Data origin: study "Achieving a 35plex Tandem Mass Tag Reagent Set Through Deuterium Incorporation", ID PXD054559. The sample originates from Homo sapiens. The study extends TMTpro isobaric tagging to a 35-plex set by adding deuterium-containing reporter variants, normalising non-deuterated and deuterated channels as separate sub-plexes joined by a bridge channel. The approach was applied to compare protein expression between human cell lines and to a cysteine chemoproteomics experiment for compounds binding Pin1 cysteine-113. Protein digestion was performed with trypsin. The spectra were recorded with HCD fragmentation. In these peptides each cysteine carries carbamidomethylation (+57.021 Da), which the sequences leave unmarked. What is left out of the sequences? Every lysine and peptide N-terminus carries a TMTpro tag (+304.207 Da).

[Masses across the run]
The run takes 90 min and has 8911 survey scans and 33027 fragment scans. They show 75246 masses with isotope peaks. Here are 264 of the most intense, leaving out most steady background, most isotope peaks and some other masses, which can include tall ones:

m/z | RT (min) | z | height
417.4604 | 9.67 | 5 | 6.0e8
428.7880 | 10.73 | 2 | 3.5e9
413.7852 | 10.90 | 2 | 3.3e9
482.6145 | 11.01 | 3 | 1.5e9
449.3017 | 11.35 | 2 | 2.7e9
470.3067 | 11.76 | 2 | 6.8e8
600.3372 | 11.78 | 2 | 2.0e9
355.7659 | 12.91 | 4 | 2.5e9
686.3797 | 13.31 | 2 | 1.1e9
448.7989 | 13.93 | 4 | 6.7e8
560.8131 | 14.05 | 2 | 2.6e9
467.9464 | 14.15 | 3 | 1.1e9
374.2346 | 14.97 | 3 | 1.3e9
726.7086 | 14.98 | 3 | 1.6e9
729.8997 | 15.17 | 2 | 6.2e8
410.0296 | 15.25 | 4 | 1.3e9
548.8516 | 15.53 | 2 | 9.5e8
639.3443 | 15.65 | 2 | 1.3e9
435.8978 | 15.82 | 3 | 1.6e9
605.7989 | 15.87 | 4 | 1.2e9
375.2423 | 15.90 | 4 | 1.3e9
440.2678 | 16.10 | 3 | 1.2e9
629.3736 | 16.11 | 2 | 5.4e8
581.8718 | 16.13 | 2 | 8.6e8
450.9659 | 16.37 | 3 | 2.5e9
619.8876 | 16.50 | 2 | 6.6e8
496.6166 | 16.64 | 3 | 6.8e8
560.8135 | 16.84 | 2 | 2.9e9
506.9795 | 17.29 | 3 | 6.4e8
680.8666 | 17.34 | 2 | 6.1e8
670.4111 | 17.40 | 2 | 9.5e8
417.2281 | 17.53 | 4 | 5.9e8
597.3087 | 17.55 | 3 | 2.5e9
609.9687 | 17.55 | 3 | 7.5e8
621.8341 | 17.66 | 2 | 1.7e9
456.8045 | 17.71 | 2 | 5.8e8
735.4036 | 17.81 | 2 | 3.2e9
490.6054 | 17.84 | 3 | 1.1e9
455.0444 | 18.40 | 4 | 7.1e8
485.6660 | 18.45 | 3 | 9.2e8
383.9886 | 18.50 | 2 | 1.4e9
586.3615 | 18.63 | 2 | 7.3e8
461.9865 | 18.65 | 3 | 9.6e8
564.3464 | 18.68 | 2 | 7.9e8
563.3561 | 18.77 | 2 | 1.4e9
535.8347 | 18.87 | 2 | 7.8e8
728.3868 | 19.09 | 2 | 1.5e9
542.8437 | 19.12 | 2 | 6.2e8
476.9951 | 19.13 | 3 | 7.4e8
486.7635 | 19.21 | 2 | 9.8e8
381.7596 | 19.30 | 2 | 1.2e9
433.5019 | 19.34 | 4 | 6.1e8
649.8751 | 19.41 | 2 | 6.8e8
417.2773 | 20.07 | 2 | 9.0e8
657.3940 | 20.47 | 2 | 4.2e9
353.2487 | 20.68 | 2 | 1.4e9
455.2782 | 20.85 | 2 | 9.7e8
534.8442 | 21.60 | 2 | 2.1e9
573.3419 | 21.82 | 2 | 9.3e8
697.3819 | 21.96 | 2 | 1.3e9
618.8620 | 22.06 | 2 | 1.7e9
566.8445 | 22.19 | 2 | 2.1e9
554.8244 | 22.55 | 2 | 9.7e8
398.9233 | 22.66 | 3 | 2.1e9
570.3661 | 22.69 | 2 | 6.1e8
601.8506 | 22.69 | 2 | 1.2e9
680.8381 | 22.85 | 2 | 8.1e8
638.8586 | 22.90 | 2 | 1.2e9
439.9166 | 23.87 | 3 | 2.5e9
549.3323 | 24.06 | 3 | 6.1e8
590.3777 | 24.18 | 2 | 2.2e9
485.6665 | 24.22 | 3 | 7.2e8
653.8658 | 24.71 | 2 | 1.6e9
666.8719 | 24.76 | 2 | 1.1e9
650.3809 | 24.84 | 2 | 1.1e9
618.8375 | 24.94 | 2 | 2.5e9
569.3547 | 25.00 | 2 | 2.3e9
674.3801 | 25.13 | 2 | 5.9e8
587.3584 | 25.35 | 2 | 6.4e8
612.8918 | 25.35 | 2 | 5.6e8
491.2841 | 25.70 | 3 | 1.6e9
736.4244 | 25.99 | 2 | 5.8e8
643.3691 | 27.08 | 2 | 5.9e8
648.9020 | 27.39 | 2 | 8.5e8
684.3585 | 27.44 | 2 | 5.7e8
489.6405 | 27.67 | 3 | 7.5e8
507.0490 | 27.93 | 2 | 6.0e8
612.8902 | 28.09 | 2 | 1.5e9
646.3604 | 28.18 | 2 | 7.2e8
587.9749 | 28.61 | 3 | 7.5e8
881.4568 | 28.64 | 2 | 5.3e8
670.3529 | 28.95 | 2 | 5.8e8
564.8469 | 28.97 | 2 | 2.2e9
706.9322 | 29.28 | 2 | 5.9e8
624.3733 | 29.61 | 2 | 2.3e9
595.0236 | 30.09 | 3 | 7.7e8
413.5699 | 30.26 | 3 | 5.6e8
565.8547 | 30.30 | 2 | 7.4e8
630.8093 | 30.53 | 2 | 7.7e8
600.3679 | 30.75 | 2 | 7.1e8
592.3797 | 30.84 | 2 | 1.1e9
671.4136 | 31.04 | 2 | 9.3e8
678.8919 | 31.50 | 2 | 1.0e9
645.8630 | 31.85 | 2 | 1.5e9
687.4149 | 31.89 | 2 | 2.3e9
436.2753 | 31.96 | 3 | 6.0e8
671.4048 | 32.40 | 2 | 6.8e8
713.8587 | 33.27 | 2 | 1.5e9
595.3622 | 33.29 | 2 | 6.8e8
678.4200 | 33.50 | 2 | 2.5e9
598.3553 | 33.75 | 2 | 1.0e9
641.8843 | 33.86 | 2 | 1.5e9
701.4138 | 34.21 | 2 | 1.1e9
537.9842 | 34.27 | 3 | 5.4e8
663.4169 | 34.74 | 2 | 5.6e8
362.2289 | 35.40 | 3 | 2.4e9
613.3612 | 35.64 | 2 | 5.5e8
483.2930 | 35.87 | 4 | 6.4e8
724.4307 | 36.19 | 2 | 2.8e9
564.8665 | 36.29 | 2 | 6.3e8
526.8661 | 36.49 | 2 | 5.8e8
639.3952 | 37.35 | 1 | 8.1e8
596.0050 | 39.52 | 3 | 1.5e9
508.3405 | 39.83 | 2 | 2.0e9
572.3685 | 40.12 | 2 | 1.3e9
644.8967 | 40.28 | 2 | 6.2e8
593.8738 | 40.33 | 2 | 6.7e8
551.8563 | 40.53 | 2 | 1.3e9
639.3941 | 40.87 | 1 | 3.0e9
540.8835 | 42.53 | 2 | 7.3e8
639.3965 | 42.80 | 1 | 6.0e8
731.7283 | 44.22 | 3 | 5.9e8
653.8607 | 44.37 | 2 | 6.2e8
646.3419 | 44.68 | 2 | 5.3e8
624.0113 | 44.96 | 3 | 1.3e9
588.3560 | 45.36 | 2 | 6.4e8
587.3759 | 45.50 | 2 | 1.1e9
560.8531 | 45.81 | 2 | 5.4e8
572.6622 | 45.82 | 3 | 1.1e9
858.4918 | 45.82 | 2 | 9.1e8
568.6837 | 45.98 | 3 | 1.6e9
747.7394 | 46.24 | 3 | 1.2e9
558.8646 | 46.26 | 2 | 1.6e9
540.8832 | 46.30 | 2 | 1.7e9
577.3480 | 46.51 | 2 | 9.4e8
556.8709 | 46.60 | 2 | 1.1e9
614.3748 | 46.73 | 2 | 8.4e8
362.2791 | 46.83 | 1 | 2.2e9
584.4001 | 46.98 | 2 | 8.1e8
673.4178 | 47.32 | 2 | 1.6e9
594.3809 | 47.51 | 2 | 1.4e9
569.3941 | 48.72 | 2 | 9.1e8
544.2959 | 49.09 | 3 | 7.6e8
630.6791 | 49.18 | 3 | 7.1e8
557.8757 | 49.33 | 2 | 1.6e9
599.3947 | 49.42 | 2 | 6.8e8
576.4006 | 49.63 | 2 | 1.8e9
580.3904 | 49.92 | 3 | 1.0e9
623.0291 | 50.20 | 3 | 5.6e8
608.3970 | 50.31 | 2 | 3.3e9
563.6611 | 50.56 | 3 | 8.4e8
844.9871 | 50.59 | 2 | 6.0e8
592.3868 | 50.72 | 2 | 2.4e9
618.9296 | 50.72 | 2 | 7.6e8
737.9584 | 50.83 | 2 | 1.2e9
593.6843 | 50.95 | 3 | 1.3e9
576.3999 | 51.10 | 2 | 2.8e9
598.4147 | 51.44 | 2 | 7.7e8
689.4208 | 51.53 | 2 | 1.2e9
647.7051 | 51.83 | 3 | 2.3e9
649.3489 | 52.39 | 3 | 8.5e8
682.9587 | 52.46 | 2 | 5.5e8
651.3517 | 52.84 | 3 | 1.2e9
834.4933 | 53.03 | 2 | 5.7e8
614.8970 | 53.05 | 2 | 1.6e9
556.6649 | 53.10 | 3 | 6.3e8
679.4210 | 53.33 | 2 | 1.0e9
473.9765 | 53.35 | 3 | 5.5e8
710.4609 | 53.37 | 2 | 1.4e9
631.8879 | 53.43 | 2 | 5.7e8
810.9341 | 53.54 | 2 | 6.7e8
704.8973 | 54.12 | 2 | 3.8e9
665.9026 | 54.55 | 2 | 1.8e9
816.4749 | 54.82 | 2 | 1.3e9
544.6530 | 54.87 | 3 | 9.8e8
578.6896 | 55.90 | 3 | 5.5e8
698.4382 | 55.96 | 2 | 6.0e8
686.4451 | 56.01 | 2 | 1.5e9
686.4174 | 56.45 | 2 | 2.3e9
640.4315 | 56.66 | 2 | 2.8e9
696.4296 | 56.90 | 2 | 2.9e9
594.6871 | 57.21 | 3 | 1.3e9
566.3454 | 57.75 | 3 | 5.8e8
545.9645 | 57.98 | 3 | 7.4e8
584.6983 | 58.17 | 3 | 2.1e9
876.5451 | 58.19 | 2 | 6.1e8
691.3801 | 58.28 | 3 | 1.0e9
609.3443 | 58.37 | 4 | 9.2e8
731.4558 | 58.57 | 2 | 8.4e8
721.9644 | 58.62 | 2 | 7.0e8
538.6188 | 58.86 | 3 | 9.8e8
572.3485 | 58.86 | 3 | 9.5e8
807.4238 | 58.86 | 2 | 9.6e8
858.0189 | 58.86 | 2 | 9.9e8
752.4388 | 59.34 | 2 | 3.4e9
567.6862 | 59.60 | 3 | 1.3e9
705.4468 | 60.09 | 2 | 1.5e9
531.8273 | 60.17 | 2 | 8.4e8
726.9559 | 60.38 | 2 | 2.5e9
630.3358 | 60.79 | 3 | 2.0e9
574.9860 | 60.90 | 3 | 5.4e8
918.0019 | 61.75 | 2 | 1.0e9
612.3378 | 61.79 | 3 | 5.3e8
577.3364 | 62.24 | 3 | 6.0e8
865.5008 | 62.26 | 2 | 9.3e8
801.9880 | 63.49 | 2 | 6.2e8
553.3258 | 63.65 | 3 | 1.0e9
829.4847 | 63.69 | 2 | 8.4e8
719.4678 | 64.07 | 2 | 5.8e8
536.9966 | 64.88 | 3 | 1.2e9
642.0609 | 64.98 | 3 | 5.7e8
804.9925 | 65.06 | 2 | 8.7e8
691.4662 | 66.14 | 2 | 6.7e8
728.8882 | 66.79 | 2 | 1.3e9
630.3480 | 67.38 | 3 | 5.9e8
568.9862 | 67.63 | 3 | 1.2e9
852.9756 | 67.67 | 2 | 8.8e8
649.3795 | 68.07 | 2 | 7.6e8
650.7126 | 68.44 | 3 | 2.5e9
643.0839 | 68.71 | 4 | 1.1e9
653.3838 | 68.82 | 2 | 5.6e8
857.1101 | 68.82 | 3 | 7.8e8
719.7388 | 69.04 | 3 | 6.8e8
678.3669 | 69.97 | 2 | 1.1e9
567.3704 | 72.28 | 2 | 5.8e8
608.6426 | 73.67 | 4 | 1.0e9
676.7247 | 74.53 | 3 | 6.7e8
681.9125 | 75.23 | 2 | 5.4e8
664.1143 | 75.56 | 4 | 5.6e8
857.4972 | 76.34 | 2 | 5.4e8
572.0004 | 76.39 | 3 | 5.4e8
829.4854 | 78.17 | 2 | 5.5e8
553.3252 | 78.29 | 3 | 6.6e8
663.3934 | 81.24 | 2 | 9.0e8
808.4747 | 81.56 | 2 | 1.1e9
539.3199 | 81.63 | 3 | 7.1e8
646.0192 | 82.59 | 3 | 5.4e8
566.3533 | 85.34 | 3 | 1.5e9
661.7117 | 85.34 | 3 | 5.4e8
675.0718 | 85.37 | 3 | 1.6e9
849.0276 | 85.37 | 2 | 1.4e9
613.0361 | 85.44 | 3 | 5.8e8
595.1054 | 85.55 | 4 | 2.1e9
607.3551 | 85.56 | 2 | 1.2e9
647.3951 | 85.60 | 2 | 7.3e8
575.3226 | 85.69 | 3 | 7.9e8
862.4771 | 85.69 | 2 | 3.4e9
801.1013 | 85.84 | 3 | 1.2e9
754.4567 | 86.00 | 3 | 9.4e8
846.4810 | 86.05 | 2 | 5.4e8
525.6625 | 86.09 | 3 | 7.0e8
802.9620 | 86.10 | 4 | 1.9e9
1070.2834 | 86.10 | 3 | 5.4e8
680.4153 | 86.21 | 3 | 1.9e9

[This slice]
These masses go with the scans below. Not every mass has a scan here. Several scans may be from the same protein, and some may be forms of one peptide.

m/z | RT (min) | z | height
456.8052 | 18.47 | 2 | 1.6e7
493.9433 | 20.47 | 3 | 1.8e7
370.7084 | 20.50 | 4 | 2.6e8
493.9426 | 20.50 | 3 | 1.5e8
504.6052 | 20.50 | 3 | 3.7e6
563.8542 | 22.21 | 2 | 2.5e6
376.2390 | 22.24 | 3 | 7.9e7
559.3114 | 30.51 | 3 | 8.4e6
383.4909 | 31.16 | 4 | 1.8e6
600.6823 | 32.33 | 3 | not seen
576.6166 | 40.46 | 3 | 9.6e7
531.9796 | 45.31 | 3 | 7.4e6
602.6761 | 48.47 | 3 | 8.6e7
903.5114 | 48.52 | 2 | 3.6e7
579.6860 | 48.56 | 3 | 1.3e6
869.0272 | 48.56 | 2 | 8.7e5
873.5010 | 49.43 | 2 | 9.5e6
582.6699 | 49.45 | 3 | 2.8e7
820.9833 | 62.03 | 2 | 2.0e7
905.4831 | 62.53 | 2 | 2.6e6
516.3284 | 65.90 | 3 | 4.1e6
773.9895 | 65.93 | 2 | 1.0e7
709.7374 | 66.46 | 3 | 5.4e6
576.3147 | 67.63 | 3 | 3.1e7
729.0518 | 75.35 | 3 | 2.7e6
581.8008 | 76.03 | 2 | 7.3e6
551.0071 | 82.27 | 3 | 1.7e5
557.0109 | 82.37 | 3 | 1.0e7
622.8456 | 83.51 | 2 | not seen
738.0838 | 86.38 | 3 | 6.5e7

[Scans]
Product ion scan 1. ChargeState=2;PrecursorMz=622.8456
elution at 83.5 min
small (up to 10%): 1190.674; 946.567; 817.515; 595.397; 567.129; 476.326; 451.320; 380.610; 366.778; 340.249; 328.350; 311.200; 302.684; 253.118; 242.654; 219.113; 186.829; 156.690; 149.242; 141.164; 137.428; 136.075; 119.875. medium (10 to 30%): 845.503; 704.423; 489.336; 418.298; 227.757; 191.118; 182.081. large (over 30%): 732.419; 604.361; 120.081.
Call: LADQIFAY
How sure: 99%
Alternative assignments: -
From: Cytoplasmic FMR1-interacting protein 1 (CYFIP1, Q7L576) (or a close relative)
Fragment annotation: b4 at 732.42; Imm-F at 120.08; b3 at 604.36; b5 at 845.50; b1 at 418.30; y1 at 182.08; b2 at 489.34; int(FA-CO) at 191.12; a4 at 704.42; Imm-Y at 136.08; y2 at 253.12; int(FA) at 219.11

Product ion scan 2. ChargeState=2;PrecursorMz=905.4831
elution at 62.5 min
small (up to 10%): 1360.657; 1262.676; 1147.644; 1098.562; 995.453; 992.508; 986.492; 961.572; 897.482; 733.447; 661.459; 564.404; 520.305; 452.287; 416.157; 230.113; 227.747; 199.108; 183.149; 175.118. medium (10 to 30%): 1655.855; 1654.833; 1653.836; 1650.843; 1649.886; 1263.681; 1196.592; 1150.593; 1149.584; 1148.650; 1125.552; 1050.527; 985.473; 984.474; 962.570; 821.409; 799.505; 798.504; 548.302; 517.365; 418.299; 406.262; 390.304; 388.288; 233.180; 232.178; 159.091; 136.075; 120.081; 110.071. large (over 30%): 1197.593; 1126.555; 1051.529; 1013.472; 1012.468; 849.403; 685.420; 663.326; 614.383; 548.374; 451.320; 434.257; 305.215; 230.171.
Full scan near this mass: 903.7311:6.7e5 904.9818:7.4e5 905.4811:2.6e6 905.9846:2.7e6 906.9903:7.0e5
Call: ENDWYLAYK
How sure: 99%
Alternative assignments: -
From: DNA mismatch repair protein Msh2 (MSH2, P43246)
Fragment annotation: b3 at 663.33; y1 at 451.32; b5 isotope at 1013.47; b5 at 1012.47; y3 at 685.42; y2 at 614.38; tag ion at 305.22; b4 at 849.40; b1 at 434.26; y4 at 798.50; Imm-Y at 136.08; b6 at 1125.55; a5 isotope at 985.47; a4 at 821.41; a5 at 984.47; b7 at 1196.59; b2 at 548.30; a1 at 406.26; Imm-W at 159.09; int(NDW) at 416.16; y5 at 961.57; y6 at 1147.64; y7 at 1262.68; a2 at 520.31

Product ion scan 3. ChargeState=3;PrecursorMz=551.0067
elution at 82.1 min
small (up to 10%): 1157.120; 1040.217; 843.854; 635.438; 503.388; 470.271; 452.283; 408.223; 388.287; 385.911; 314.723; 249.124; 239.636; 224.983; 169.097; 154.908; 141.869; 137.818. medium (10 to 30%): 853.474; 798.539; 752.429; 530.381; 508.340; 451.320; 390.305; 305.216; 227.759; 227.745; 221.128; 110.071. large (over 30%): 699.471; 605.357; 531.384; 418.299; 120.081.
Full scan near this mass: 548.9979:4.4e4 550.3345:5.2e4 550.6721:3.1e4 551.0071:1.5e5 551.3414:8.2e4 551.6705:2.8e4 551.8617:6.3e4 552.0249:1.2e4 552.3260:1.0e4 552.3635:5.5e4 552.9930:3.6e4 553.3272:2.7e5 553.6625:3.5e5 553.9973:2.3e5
Call: LLPAVTFD(-h2o)GK
How sure: 90%
Alternative assignments: -
From: UDP-N-acetylhexosamine pyrophosphorylase-like protein 1 (UAP1L1, Q3KQV9)
Fragment annotation: b2 at 531.38; b4 at 699.47; b1 at 418.30; Imm-F at 120.08; y3 at 605.36; y1 at 451.32; tag ion at 305.22; a1 at 390.31; y4 at 752.43; y2 at 508.34; y5 at 853.47; int(TF-CO) at 221.13; b5 at 798.54; a2 at 503.39; int(TF) at 249.12; int(PA) at 169.10

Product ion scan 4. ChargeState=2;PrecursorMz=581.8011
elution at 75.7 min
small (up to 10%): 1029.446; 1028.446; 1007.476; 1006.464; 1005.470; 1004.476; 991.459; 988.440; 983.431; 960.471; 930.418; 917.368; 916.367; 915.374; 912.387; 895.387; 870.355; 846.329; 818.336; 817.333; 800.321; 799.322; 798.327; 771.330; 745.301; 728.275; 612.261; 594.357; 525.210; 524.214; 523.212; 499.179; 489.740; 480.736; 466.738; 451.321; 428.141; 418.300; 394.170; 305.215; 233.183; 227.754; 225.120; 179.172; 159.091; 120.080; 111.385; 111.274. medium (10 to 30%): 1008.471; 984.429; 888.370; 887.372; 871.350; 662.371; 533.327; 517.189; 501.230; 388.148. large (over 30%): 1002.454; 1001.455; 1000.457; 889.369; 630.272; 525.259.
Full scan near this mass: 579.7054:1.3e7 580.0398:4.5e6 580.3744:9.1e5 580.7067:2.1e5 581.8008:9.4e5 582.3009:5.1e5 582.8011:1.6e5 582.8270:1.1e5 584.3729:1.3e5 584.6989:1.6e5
Call: IDEFEAL with a sodium ion in place of a proton (+21.982 Da); the site is not settled
How sure: 90%
Alternative assignments: -
From: Ezrin (EZR, P15311) (or a close relative)
Fragment annotation: y5 at 630.27; y4 at 501.23; b2 at 533.33; b3 at 662.37; y5-H2O at 612.26; b1 at 418.30; y6 at 745.30; Imm-F at 120.08; tag ion at 305.22; b5 at 960.47

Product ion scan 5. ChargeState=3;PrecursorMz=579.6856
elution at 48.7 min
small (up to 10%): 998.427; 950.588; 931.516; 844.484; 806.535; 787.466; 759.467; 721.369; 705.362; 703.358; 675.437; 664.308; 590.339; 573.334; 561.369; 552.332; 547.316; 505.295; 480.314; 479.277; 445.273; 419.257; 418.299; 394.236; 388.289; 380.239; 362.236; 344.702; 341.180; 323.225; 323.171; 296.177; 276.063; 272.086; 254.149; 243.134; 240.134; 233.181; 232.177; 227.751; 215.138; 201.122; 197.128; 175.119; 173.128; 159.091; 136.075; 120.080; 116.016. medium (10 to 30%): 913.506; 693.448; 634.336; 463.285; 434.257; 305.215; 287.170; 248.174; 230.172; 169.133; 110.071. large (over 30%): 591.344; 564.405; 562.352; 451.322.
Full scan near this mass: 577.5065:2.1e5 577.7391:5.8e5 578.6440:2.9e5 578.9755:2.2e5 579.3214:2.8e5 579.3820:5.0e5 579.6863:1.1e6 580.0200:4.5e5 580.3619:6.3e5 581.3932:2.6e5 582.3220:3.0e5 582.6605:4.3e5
Call: GTQPVGSLELK
How sure: 99%
Alternative assignments: -
From: Transcription termination factor 2 (TTF2, Q9UNY4)
Fragment annotation: b3 at 591.34; y1 at 451.32; y2 at 564.41; int(PV-CO) at 169.13; y3 at 693.45; tag ion at 305.22; b2 at 463.29; b7-H2O at 913.51; y6 at 950.59; b5 at 787.47; int(PV) at 197.13; b6 at 844.48; b7 at 931.52; int(PVG) at 254.15; b3-H2O at 573.33; int(SL-CO) at 173.13; y4 at 806.54; int(LE) at 243.13; b2-H2O at 445.27; y3-H2O at 675.44; int(LE-CO) at 215.14; b1 at 362.24; a5 at 759.47; int(SL) at 201.12; int(PVGS) at 341.18

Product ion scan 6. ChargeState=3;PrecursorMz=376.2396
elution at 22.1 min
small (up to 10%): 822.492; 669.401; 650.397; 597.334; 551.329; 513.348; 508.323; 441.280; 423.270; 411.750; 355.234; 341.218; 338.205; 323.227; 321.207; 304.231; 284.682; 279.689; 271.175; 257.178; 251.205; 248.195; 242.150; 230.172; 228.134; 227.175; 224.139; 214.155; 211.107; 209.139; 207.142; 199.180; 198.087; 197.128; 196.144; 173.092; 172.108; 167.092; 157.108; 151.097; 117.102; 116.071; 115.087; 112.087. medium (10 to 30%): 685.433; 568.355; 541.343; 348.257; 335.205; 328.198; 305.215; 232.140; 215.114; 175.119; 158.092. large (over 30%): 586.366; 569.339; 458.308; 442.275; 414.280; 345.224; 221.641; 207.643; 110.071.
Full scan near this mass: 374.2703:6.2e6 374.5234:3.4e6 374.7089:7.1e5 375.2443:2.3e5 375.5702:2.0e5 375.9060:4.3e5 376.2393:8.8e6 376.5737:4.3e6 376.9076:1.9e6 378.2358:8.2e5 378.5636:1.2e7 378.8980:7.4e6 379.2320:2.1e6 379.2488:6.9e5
Call: HVQLLGR
How sure: 99%
Alternative assignments: -
From: Cytoplasmic FMR1-interacting protein 1 (CYFIP1, Q7L576) (or a close relative)
Fragment annotation: b1 at 442.28; y4 at 458.31; y5 at 586.37; Imm-H at 110.07; b1^2+ at 221.64; a1 at 414.28; y5-NH3 at 569.34; y3 at 345.22; y1 at 175.12; tag ion at 305.22; y6 at 685.43; b2 at 541.34; y2 at 232.14; y1-NH3 at 158.09; y2-NH3 at 215.11; b3^2+ at 335.21; y3-NH3 at 328.20; int(VQ) at 228.13; int(LL-CO) at 199.18; int(QL-CO) at 214.16; Imm-R-NH3 at 112.09; int(QL) at 242.15; y4-NH3 at 441.28; b2^2+ at 271.18; a2 at 513.35; int(VQL) at 341.22; int(LL) at 227.18; b3 at 669.40; int(QLL) at 355.23; y1-H2O at 157.11

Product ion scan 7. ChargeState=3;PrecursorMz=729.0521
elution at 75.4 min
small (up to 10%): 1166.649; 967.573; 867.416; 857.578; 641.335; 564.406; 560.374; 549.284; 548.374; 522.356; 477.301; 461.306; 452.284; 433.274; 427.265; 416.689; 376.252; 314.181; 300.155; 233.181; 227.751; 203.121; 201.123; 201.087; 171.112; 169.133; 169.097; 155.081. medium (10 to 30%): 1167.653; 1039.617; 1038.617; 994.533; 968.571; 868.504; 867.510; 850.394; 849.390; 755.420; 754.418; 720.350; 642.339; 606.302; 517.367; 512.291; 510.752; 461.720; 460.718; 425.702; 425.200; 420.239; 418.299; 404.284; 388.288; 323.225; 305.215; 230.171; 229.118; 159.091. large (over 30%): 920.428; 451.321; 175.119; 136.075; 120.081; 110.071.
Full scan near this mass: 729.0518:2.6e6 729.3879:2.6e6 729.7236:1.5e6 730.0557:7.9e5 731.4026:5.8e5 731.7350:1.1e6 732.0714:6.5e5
Call: DEGNEAVEAVLLESIHR
How sure: 99%
Alternative assignments: -
From: Sterile alpha motif domain-containing protein 9 (SAMD9, Q5K651)
Fragment annotation: Imm-H at 110.07; y1 at 175.12; b6 at 920.43; tag ion at 305.22; b4 at 720.35; y6 at 754.42; b5 at 849.39; y4 at 512.29; y7 at 867.51; b1 at 420.24; b3 at 606.30; y5 at 641.34; y10 at 1166.65; int(EAV) at 300.16; b2 at 549.28

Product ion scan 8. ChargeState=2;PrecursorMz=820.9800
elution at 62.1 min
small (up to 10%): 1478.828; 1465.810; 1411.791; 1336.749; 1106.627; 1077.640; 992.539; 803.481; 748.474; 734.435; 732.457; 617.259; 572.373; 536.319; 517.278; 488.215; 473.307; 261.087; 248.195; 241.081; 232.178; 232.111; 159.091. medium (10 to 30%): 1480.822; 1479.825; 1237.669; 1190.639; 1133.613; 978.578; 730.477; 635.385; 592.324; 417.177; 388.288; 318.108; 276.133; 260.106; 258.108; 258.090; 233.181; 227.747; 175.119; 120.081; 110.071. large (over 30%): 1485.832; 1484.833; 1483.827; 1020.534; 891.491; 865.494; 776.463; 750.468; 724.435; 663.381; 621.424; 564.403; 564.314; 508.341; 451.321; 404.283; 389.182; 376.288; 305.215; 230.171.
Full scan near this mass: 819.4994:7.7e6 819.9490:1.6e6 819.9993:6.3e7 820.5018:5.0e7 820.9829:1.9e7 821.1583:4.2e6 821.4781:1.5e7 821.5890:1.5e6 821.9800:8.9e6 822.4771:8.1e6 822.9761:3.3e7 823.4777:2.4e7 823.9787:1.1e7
Call: VCVIDEIGK
How sure: 99%
Alternative assignments: -
From: Cancer-related nucleoside-triphosphatase (NTPCR, Q9BSD7)
Fragment annotation: y1 at 451.32; y2 at 508.34; b5 at 891.49; b1 at 404.28; tag ion at 305.22; b6 at 1020.53; b3 at 663.38; b2 at 564.31; y4 at 750.47; b4 at 776.46; y3 at 621.42; y5 at 865.49; a1 at 376.29; b7 at 1133.61; y6 at 978.58; y8 at 1237.67; a3 at 635.39; int(CV) at 260.11; b8 at 1190.64; y4-H2O at 732.46; a6 at 992.54; a2 at 536.32; int(CVID) at 488.22; int(CV-CO) at 232.11; a4 at 748.47; y7 at 1077.64

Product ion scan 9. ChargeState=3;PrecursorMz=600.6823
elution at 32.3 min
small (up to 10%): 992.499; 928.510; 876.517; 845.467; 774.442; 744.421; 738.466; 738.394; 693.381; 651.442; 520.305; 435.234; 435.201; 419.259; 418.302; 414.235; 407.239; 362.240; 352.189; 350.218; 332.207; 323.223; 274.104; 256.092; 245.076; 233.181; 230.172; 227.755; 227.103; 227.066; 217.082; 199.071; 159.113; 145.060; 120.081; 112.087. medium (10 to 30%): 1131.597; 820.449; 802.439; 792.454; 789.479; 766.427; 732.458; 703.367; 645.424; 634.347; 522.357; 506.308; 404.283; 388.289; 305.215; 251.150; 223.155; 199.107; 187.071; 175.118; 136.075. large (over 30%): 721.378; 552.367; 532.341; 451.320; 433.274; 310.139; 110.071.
Call: QVLSGSGESVTK
How sure: 99%
Alternative assignments: -
From: Transcription termination factor 2 (TTF2, Q9UNY4)
Fragment annotation: y1 at 451.32; y2 at 552.37; b2 at 532.34; b1 at 433.27; b3 at 645.42; tag ion at 305.22; b4 at 732.46; b9-H2O at 1131.60; b5 at 789.48; b6 at 876.52; y4 at 738.47; int(SGE) at 274.10; y3 at 651.44; int(SGE-H2O) at 256.09

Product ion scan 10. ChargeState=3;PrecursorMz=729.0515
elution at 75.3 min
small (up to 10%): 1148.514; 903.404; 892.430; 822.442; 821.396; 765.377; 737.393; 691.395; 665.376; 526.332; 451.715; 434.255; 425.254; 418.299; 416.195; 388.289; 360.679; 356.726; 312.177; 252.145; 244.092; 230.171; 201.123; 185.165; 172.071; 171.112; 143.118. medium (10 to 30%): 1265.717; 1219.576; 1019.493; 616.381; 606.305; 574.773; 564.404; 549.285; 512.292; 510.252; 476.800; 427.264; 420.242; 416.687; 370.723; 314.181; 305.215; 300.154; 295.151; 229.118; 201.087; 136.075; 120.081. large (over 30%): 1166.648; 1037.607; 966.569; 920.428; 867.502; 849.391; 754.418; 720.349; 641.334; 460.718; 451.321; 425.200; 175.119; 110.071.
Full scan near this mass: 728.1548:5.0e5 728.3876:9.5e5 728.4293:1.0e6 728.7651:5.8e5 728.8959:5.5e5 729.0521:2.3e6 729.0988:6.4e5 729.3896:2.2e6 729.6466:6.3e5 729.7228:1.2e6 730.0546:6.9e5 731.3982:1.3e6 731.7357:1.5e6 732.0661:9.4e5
Same precursor as scan 7 and at about the same time. The peaks in common include that scan's b5, b6, y1, y4, y5, y6, y7 and y10.
Call: DEGNEAVEAVLLESIHR
How sure: 99%
Alternative assignments: -
From: Sterile alpha motif domain-containing protein 9 (SAMD9, Q5K651)
Fragment annotation: b6 at 920.43; y7 at 867.50; b4 at 720.35; y6 at 754.42; b5 at 849.39; Imm-H at 110.07; y10 at 1166.65; y5 at 641.33; y1 at 175.12; y9 at 1037.61; y8 at 966.57; y4 at 512.29; b3 at 606.31; b1 at 420.24; int(VE) at 229.12; b2 at 549.29; b7 at 1019.49; y11 at 1265.72; int(EAV) at 300.15; tag ion at 305.22; int(EA) at 201.09; y2-NH3 at 295.15; b9 at 1219.58; int(AV-CO) at 143.12; a5 at 821.40; y2 at 312.18; int(AV) at 171.11; int(NE) at 244.09; a6 at 892.43; int(GN) at 172.07; y7^2+ at 434.26; b6-NH3 at 903.40; y6-NH3 at 737.39; int(SI) at 201.12

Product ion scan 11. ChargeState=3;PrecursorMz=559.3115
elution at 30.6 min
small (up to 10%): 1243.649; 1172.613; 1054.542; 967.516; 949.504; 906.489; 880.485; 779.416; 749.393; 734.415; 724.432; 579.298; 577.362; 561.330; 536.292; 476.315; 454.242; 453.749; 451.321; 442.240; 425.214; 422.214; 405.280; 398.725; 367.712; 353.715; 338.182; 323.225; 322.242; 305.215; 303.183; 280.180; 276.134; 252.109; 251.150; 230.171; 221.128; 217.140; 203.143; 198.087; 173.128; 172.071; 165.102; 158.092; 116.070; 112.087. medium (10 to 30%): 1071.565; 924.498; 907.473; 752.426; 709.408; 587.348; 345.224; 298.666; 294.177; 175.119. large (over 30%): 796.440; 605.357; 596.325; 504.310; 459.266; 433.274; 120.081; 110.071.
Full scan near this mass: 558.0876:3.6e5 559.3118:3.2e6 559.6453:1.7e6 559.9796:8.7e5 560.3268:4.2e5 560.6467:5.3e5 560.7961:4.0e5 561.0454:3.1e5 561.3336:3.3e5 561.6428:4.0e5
Call: QATFQSLHNGLR
How sure: 99%
Alternative assignments: -
From: Death domain-containing protein CRADD (CRADD, P78560)
Fragment annotation: Imm-F at 120.08; b3 at 605.36; y5 at 596.33; y7 at 796.44; Imm-H at 110.07; b1 at 433.27; b2 at 504.31; y4 at 459.27; b3-H2O at 587.35; y8 at 924.50; y1 at 175.12; y6 at 709.41; b4 at 752.43; y5^2+ at 298.67; y8-NH3 at 907.47; y3 at 345.22; y9 at 1071.57; y5-NH3 at 579.30; y11 at 1243.65; int(HN) at 252.11; b5 at 880.49; y4-NH3 at 442.24; y10 at 1172.61; int(FQ) at 276.13; b6 at 967.52; b6-H2O at 949.50; a4 at 724.43; a3 at 577.36; b4-H2O at 734.42; y1-NH3 at 158.09; tag ion at 305.22; y8-NH3^2+ at 454.24; y7-NH3 at 779.42; a2 at 476.32; int(LHNG) at 422.21; a1 at 405.28; int(SLH) at 338.18; y8-H2O at 906.49; y9^2+ at 536.29; y8-H2O^2+ at 453.75; int(NG) at 172.07; int(LH) at 251.15; y9-NH3 at 1054.54; y7^2+ at 398.73; Imm-R-NH3 at 112.09

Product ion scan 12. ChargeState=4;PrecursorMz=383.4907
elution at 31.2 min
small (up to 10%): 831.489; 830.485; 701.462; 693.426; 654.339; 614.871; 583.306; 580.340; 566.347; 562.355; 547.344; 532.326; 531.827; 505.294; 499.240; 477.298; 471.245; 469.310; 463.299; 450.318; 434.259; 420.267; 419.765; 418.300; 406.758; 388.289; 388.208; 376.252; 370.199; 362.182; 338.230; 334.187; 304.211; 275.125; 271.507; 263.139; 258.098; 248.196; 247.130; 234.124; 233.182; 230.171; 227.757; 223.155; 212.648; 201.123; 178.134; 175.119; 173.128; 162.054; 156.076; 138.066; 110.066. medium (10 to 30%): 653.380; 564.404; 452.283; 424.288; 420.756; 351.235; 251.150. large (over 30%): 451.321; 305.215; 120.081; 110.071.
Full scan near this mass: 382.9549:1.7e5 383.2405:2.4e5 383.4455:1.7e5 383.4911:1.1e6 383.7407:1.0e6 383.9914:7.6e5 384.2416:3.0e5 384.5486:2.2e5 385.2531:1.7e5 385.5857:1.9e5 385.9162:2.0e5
Call: FQLHHLK
How sure: 99%
Alternative assignments: -
From: Transcription termination factor 2 (TTF2, Q9UNY4)
Fragment annotation: Imm-F at 120.08; Imm-H at 110.07; tag ion at 305.22; y1 at 451.32; b1 at 452.28; y2 at 564.40; int(LH) at 251.15; y3^2+ at 351.24; a1 at 424.29; y3 at 701.46; int(LH-CO) at 223.16; b2 at 580.34; int(HH) at 275.13; b3 at 693.43; y6-NH3^2+ at 531.83; int(LHH) at 388.21; int(HH-CO) at 247.13; y4^2+ at 419.77; b4 at 830.49

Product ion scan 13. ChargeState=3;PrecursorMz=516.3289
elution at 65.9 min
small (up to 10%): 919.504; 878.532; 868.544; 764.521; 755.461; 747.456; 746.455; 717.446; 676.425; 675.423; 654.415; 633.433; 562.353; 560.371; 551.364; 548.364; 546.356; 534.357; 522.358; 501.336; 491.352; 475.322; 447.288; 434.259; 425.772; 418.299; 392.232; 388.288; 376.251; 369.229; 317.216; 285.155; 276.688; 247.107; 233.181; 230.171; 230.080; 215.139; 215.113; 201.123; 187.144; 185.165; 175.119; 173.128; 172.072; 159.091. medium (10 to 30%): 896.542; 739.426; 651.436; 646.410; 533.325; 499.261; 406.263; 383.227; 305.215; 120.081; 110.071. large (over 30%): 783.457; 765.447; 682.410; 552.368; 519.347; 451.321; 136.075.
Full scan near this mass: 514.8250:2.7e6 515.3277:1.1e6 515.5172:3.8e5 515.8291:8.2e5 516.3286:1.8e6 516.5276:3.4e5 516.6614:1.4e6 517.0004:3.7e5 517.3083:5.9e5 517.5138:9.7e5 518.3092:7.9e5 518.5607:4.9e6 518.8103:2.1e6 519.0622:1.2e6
Call: TLYTLVTK
How sure: 99%
Alternative assignments: -
From: Nucleolar pre-ribosomal-associated protein 1 (URB1, O60287)
Fragment annotation: y2 at 552.37; b2 at 519.35; b4 at 783.46; b4-H2O at 765.45; b3 at 682.41; Imm-Y at 136.08; y1 at 451.32; y3 at 651.44; b1 at 406.26; b5 at 896.54; tag ion at 305.22; a3 at 654.42; int(TL-CO) at 187.14; b5-H2O at 878.53; int(VT) at 201.12; y7-H2O^2+ at 562.35; b2-H2O at 501.34; a2 at 491.35; int(VT-CO) at 173.13; a4 at 755.46; int(TL) at 215.14; a5 at 868.54; y2^2+ at 276.69; y3-H2O^2+ at 317.22; y2-H2O at 534.36; y4 at 764.52

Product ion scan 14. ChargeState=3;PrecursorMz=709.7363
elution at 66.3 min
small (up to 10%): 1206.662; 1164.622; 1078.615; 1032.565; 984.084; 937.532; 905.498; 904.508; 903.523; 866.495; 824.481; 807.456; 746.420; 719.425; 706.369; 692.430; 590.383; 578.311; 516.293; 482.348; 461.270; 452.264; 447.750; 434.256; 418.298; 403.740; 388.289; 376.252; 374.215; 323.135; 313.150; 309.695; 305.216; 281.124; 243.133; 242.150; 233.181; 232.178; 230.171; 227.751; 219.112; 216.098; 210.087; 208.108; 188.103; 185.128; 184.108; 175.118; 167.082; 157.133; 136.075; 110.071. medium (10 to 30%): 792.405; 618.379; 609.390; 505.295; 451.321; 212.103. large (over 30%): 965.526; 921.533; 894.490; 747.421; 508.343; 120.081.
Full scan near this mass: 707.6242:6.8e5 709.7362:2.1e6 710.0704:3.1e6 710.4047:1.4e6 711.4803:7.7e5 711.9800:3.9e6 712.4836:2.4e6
Call: AELEFAIQPNTTGK
How sure: 99%
Alternative assignments: -
From: Ezrin (EZR, P15311) (or a close relative)
Fragment annotation: b4 at 747.42; Imm-F at 120.08; b6 at 965.53; y6 at 921.53; b5 at 894.49; y2 at 508.34; y3 at 609.39; b3 at 618.38; b2 at 505.30; y1 at 451.32; int(PN) at 212.10; b7 at 1078.62; y5 at 824.48; b1 at 376.25; tag ion at 305.22; y7-H2O^2+ at 516.29; y6-NH3 at 904.51; int(PNT) at 313.15; a5 at 866.50; y6^2+ at 461.27; int(AI-CO) at 157.13; a4 at 719.43; a6 at 937.53; y6-H2O^2+ at 452.26; y7-NH3 at 1032.57; int(IQ) at 242.15; y6-H2O at 903.52; b8 at 1206.66; int(PN-CO) at 184.11; int(NT) at 216.10; y5-NH3 at 807.46; int(AI) at 185.13; int(NT-CO) at 188.10; y4-H2O at 692.43; y5-H2O^2+ at 403.74; a3 at 590.38; int(FA) at 219.11; int(EL) at 243.13

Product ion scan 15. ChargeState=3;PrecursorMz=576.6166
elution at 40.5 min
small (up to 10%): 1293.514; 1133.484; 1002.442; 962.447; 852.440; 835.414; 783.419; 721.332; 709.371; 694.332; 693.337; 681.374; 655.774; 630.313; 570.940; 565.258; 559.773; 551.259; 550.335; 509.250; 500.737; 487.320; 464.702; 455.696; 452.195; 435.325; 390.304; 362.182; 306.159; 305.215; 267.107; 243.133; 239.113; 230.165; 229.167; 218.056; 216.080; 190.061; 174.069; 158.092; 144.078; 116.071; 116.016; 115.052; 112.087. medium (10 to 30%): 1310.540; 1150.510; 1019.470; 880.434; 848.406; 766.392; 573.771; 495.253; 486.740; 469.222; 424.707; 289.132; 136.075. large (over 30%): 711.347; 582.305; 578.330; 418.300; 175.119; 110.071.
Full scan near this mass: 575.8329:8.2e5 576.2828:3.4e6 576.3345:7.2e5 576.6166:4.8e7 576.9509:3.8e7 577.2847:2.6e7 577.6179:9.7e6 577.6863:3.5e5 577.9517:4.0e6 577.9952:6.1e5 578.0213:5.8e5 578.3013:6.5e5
Call: LCMGNHELYMR
How sure: 99%
Alternative assignments: -
From: Ezrin (EZR, P15311) (or a close relative)
Fragment annotation: Imm-H at 110.07; y5 at 711.35; y4 at 582.31; y1 at 175.12; b2 at 578.33; b1 at 418.30; b5 at 880.43; y8 at 1019.47; y6 at 848.41; y3 at 469.22; y10 at 1310.54; b4 at 766.39; b7^2+ at 573.77; y9 at 1150.51; y6^2+ at 424.71; Imm-Y at 136.08; y2-NH3 at 289.13; b6^2+ at 509.25; y10-NH3 at 1293.51; y1-NH3 at 158.09; y2 at 306.16; y5-H2O at 693.34; b3 at 709.37; a5 at 852.44; y8-NH3 at 1002.44; b7-NH3^2+ at 565.26; b6-NH3^2+ at 500.74; y7 at 962.45; a1 at 390.30; tag ion at 305.22; int(HE) at 267.11; y3-NH3 at 452.20; a2 at 550.34; y9-NH3 at 1133.48; precursor-NH3^3+ at 570.94; Imm-R-NH3 at 112.09; int(HE-CO) at 239.11; b8^2+ at 630.31; int(EL) at 243.13; y10^2+ at 655.77; a3 at 681.37

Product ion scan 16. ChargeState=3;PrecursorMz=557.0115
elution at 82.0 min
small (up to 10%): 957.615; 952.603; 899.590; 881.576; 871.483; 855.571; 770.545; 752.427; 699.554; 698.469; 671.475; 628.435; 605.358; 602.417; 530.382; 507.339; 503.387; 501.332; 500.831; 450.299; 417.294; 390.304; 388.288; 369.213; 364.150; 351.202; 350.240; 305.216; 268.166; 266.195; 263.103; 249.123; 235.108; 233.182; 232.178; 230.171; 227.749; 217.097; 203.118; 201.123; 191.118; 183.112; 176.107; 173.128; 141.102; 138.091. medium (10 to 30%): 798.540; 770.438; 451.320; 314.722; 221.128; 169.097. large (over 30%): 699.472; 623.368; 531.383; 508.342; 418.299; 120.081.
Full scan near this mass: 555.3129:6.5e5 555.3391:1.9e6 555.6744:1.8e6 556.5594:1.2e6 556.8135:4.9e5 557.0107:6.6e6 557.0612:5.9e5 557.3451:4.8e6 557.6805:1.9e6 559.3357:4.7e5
Against scan 3, this peptide measures about 18.01 Da heavier. Shared peaks include that scan's b1, b2, b4, b5, y1 and y2. Moved by the same mass: that scan's y3 to 623.37, y4 to 770.44, y5 to 871.48.
Call: LLPAVTFDGK
How sure: 99%
Alternative assignments: -
From: UDP-N-acetylhexosamine pyrophosphorylase-like protein 1 (UAP1L1, Q3KQV9)
Fragment annotation: b2 at 531.38; b4 at 699.47; Imm-F at 120.08; y2 at 508.34; y3 at 623.37; b1 at 418.30; int(TF-CO) at 221.13; y4 at 770.44; b5 at 798.54; int(PA) at 169.10; y1 at 451.32; a4 at 671.48; a1 at 390.30; tag ion at 305.22; y5 at 871.48; b6-H2O at 881.58; y3-H2O at 605.36; b3 at 628.44; int(TF) at 249.12; b6 at 899.59; int(FD) at 263.10; a2 at 503.39; a5 at 770.55; int(PA-CO) at 141.10; int(FD-CO) at 235.11; int(VT) at 201.12; int(VT-H2O) at 183.11; int(TFD) at 364.15; int(PAV) at 268.17; int(VT-CO) at 173.13; y4-H2O at 752.43; int(PAVT) at 369.21

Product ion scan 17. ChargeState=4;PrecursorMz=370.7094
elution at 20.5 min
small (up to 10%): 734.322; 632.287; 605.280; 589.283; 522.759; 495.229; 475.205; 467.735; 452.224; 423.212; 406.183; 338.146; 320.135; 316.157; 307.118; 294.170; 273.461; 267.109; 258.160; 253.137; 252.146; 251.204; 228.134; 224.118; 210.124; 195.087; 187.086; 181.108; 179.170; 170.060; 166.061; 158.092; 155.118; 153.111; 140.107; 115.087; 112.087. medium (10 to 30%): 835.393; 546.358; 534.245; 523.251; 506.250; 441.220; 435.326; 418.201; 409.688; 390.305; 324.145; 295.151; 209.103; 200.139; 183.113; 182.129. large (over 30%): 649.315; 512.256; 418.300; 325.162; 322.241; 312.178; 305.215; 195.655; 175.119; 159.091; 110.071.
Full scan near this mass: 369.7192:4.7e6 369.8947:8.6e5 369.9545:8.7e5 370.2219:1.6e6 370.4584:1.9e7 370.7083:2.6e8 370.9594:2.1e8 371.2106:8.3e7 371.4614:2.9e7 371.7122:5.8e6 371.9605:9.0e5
Call: IQVWHAEHR
How sure: 99%
Alternative assignments: -
From: Ezrin (EZR, P15311)
Fragment annotation: Imm-H at 110.07; y4 at 512.26; y5^2+ at 325.16; tag ion at 305.22; Imm-W at 159.09; y5 at 649.32; b1 at 418.30; y2 at 312.18; y1 at 175.12; y6-NH3^2+ at 409.69; a1 at 390.31; y3 at 441.22; y6 at 835.39; y6^2+ at 418.20; int(WH) at 324.15; y8-NH3^2+ at 523.25; int(QV-CO) at 200.14; int(HA) at 209.10; b2 at 546.36; y2-NH3 at 295.15; int(HAE) at 338.15; int(HAE-H2O) at 320.14; y3-H2O at 423.21; int(HA-CO) at 181.11; y4-NH3 at 495.23; y5-NH3 at 632.29; y1-NH3 at 158.09; int(EH) at 267.11; int(HAEH) at 475.21; int(QV) at 228.13; Imm-R-NH3 at 112.09; y5-H2O^2+ at 316.16; y7^2+ at 467.74; y2-H2O at 294.17; y8-H2O^2+ at 522.76

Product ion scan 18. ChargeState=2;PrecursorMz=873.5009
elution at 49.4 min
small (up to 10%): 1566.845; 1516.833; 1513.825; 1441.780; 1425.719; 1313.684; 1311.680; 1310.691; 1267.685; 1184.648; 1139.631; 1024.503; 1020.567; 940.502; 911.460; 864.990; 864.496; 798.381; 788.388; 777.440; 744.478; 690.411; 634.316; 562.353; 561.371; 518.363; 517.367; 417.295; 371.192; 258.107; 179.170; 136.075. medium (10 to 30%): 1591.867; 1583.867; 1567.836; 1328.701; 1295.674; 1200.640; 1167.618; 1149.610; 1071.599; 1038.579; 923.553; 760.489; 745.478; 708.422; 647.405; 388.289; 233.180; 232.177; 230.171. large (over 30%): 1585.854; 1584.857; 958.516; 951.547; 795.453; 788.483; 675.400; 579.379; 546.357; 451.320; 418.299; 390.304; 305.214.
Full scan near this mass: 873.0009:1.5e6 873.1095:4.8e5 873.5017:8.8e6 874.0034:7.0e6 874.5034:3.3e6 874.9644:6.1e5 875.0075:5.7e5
Call: LQELYSEQK
How sure: 99%
Alternative assignments: -
From: Pleckstrin homology-like domain family B member 2 (PHLDB2, Q86SQ0)
Fragment annotation: b3 at 675.40; b4 at 788.48; b1 at 418.30; y4 at 795.45; y1 at 451.32; b5 at 951.55; b2 at 546.36; tag ion at 305.21; y5 at 958.52; y2 at 579.38; a1 at 390.30; y3 at 708.42; y6 at 1071.60; b7 at 1167.62; b6 at 1038.58; a3 at 647.41; y7 at 1200.64; a4 at 760.49; b8 at 1295.67; y8 at 1328.70; a5 at 923.55; b7-H2O at 1149.61; y2-NH3 at 562.35; a2 at 518.36; b6-H2O at 1020.57; int(QEL) at 371.19; precursor-NH3^2+ at 864.99; y3-H2O at 690.41; int(QE) at 258.11; y8-NH3 at 1311.68; Imm-Y at 136.08; a7 at 1139.63; y4-H2O at 777.44; precursor-H2O^2+ at 864.50; y8-H2O at 1310.69; y2-H2O at 561.37; a8 at 1267.69; y5-H2O at 940.50

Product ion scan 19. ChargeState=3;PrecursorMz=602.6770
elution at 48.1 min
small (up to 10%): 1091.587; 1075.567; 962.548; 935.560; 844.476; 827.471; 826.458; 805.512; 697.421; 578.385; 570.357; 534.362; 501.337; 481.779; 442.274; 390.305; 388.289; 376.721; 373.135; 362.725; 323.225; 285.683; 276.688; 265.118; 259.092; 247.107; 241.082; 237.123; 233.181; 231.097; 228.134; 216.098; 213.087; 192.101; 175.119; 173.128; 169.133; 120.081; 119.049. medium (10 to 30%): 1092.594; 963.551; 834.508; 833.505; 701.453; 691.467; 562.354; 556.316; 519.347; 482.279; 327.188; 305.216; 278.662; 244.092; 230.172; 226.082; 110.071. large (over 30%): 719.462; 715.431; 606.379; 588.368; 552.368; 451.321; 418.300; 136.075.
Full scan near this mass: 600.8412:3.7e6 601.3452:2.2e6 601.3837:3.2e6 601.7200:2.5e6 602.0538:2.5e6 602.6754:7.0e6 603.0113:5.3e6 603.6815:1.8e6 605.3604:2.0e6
Call: LTSLNEEYTK
How sure: 99%
Alternative assignments: -
From: DNA mismatch repair protein Msh2 (MSH2, P43246)
Fragment annotation: Imm-Y at 136.08; y2 at 552.37; y1 at 451.32; b3 at 606.38; b4 at 719.46; b3-H2O at 588.37; b1 at 418.30; y3 at 715.43; b5 isotope at 834.51; b2 at 519.35; b5 at 833.51; int(NE) at 244.09; tag ion at 305.22; int(NE-H2O) at 226.08; b4-H2O at 701.45; a4 at 691.47; b6 at 962.55; int(EE-H2O) at 241.08; a1 at 390.31; a3 at 578.39; int(LN) at 228.13; int(EE) at 259.09; b2-H2O at 501.34; int(NE-CO) at 216.10; int(YT) at 265.12; b7 at 1091.59; y3-H2O at 697.42; int(YT-H2O) at 247.11; y4 at 844.48; y2^2+ at 276.69; y2-H2O at 534.36; y4-H2O at 826.46; int(YT-CO) at 237.12; int(NEE) at 373.14; a5 at 805.51; int(EE-CO) at 231.10

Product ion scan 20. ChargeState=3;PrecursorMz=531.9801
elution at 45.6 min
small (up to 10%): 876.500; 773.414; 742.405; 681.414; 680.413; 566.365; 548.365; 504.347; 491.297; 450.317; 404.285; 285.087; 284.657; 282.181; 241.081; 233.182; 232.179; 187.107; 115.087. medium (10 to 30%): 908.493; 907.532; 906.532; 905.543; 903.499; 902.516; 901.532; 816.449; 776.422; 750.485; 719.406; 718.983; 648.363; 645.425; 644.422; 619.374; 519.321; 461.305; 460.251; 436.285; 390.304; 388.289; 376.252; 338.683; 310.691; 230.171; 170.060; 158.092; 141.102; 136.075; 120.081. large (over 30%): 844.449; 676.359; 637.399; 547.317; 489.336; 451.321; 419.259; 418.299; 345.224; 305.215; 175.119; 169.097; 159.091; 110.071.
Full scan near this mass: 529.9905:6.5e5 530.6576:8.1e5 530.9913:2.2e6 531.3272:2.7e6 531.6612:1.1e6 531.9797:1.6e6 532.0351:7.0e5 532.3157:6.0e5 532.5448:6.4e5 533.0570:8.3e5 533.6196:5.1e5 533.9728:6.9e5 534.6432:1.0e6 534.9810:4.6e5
Call: NQEPALWK
How sure: 99%
Alternative assignments: -
From: Transcription termination factor 2 (TTF2, Q9UNY4)
Fragment annotation: y1 at 451.32; b3 at 676.36; y2 at 637.40; Imm-W at 159.09; b2 at 547.32; b5 at 844.45; tag ion at 305.22; b1 at 419.26; y3 at 750.49; y2-NH3^2+ at 310.69; a5 at 816.45; a3 at 648.36; a2 at 519.32; b4 at 773.41; int(PAL) at 282.18

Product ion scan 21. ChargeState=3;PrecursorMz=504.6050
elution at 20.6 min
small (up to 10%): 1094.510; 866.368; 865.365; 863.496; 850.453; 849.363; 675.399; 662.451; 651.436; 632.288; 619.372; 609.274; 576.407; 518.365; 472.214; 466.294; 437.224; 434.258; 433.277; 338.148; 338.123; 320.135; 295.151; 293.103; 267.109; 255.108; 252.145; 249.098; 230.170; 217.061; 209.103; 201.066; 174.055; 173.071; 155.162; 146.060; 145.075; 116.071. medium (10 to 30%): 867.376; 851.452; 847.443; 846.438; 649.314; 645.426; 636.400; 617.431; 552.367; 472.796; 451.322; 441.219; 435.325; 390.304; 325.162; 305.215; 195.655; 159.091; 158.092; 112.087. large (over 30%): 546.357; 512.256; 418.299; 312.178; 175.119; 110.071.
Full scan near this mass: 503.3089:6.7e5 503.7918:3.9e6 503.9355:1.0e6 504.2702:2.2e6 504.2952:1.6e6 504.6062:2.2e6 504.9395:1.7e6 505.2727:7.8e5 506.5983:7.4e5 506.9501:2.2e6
Compared with scan 17, the neutral mass is about 31.98 Da heavier. Shared peaks include scan 17's b1, b2, y1, y2, y3, y4, y5 and y5^2+. Shifted by that mass: scan 17's y6 to 867.38.
Call: IQVW(diox)HAEHR
How sure: 90%
Alternative assignments: -
From: Ezrin (EZR, P15311)
Fragment annotation: Imm-H at 110.07; b2 at 546.36; b1 at 418.30; y1 at 175.12; y2 at 312.18; y4 at 512.26; y5 at 649.31; b3 at 645.43; a1 at 390.30; Imm-W at 159.09; tag ion at 305.22; y5^2+ at 325.16; a3 at 617.43; y6 at 867.38; y3 at 441.22; Imm-R-NH3 at 112.09; y1-NH3 at 158.09; a2 at 518.37; int(HAE-H2O) at 320.14; int(HAE) at 338.15; int(HA) at 209.10; int(EH) at 267.11; y2-NH3 at 295.15; int(EH-H2O) at 249.10; y5-NH3 at 632.29; y8 at 1094.51; b4 at 863.50

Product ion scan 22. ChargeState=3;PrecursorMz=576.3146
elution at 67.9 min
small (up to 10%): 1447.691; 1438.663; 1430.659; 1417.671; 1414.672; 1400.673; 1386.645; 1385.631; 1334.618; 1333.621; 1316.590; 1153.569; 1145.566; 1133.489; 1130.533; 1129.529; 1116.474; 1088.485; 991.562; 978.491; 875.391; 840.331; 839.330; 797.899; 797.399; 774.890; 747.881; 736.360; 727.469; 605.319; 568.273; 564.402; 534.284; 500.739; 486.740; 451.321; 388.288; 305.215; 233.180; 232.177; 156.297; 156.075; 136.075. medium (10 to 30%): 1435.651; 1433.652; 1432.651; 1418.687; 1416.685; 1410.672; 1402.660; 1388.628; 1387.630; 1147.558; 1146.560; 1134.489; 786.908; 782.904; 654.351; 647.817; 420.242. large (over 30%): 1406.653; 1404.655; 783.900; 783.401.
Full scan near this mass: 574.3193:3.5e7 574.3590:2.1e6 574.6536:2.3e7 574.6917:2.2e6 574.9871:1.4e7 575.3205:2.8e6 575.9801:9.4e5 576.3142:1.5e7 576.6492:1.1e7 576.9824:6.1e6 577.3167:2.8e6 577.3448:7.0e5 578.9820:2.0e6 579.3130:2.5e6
Call: DNAMLEYLK with a sodium ion in place of a proton (+21.982 Da) (unlocalised)
How sure: 40%
Alternative assignments: something unlisted (60%)
From: Ezrin (EZR, P15311), if the peptide is right
Fragment annotation: y8^2+ at 654.35; b1 at 420.24; y1 at 451.32; tag ion at 305.22; b3 at 605.32; b4 at 736.36; y3 at 727.47; b2 at 534.28; Imm-Y at 136.08; y2 at 564.40

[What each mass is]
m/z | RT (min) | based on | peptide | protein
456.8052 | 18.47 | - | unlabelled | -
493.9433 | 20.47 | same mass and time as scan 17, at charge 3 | IQVWHAEHR | EZR
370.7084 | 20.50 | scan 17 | IQVWHAEHR | EZR
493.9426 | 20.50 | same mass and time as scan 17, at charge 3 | IQVWHAEHR | EZR
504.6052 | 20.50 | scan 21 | IQVW(diox)HAEHR | EZR
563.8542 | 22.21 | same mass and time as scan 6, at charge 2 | HVQLLGR | CYFIP1 (or a close relative)
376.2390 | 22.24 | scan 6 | HVQLLGR | CYFIP1 (or a close relative)
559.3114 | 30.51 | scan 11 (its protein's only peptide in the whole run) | QATFQSLHNGLR | CRADD (rests on one peptide)
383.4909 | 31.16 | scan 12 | FQLHHLK | TTF2
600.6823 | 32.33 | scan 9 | QVLSGSGESVTK | TTF2
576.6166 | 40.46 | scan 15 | LCMGNHELYMR | EZR (or a close relative)
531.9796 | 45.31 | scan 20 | NQEPALWK | TTF2
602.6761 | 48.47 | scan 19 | LTSLNEEYTK | MSH2
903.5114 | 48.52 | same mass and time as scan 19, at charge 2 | LTSLNEEYTK | MSH2
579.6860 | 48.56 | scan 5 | GTQPVGSLELK | TTF2
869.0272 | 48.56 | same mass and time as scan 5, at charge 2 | GTQPVGSLELK | TTF2
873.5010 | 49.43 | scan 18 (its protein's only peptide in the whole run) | LQELYSEQK | PHLDB2 (rests on one peptide)
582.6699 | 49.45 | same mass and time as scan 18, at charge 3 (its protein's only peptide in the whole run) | LQELYSEQK | PHLDB2 (rests on one peptide)
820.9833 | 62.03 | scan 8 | VCVIDEIGK | NTPCR
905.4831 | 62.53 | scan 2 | ENDWYLAYK | MSH2
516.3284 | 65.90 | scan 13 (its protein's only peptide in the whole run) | TLYTLVTK | URB1 (rests on one peptide)
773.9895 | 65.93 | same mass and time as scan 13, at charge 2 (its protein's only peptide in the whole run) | TLYTLVTK | URB1 (rests on one peptide)
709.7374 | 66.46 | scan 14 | AELEFAIQPNTTGK | EZR (or a close relative)
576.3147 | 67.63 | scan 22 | DNAMLEYLK with a sodium ion in place of a proton (+21.982 Da); the site is not settled (only a guess) | EZR, if the peptide is right
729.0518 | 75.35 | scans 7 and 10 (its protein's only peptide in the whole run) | DEGNEAVEAVLLESIHR | SAMD9 (rests on one peptide)
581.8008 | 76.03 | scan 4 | IDEFEAL plus a sodium ion in place of a proton (+21.982 Da), site not determined | EZR (or a close relative)
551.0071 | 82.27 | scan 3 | LLPAVTFD(-h2o)GK | UAP1L1
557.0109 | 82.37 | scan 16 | LLPAVTFDGK | UAP1L1
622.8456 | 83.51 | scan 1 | LADQIFAY | CYFIP1 (or a close relative)
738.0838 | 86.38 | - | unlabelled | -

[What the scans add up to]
- Scans 1 and 6: 2 peptides of Cytoplasmic FMR1-interacting protein 1 (CYFIP1, Q7L576). These scans cover residues 706-713 and 754-760 of its 1253 residues. Each could also come from a close relative.
- Scans 2 and 19: 2 peptides of DNA mismatch repair protein Msh2 (MSH2, P43246). These scans cover residues 114-122 and 556-565 of its 934 residues.
- Scans 4, 14, 15, 17 and 21: 4 peptides of Ezrin (EZR, P15311). These scans cover residues 14-27, 172-180, 283-293 and 580-586 of its 586 residues. 3 of the peptides could also come from a close relative. Scan 22 may belong here too.
- Scans 5, 9, 12 and 20: 4 peptides of Transcription termination factor 2 (TTF2, Q9UNY4). These scans cover residues 132-139, 499-509, 840-846 and 1139-1150 of its 1162 residues.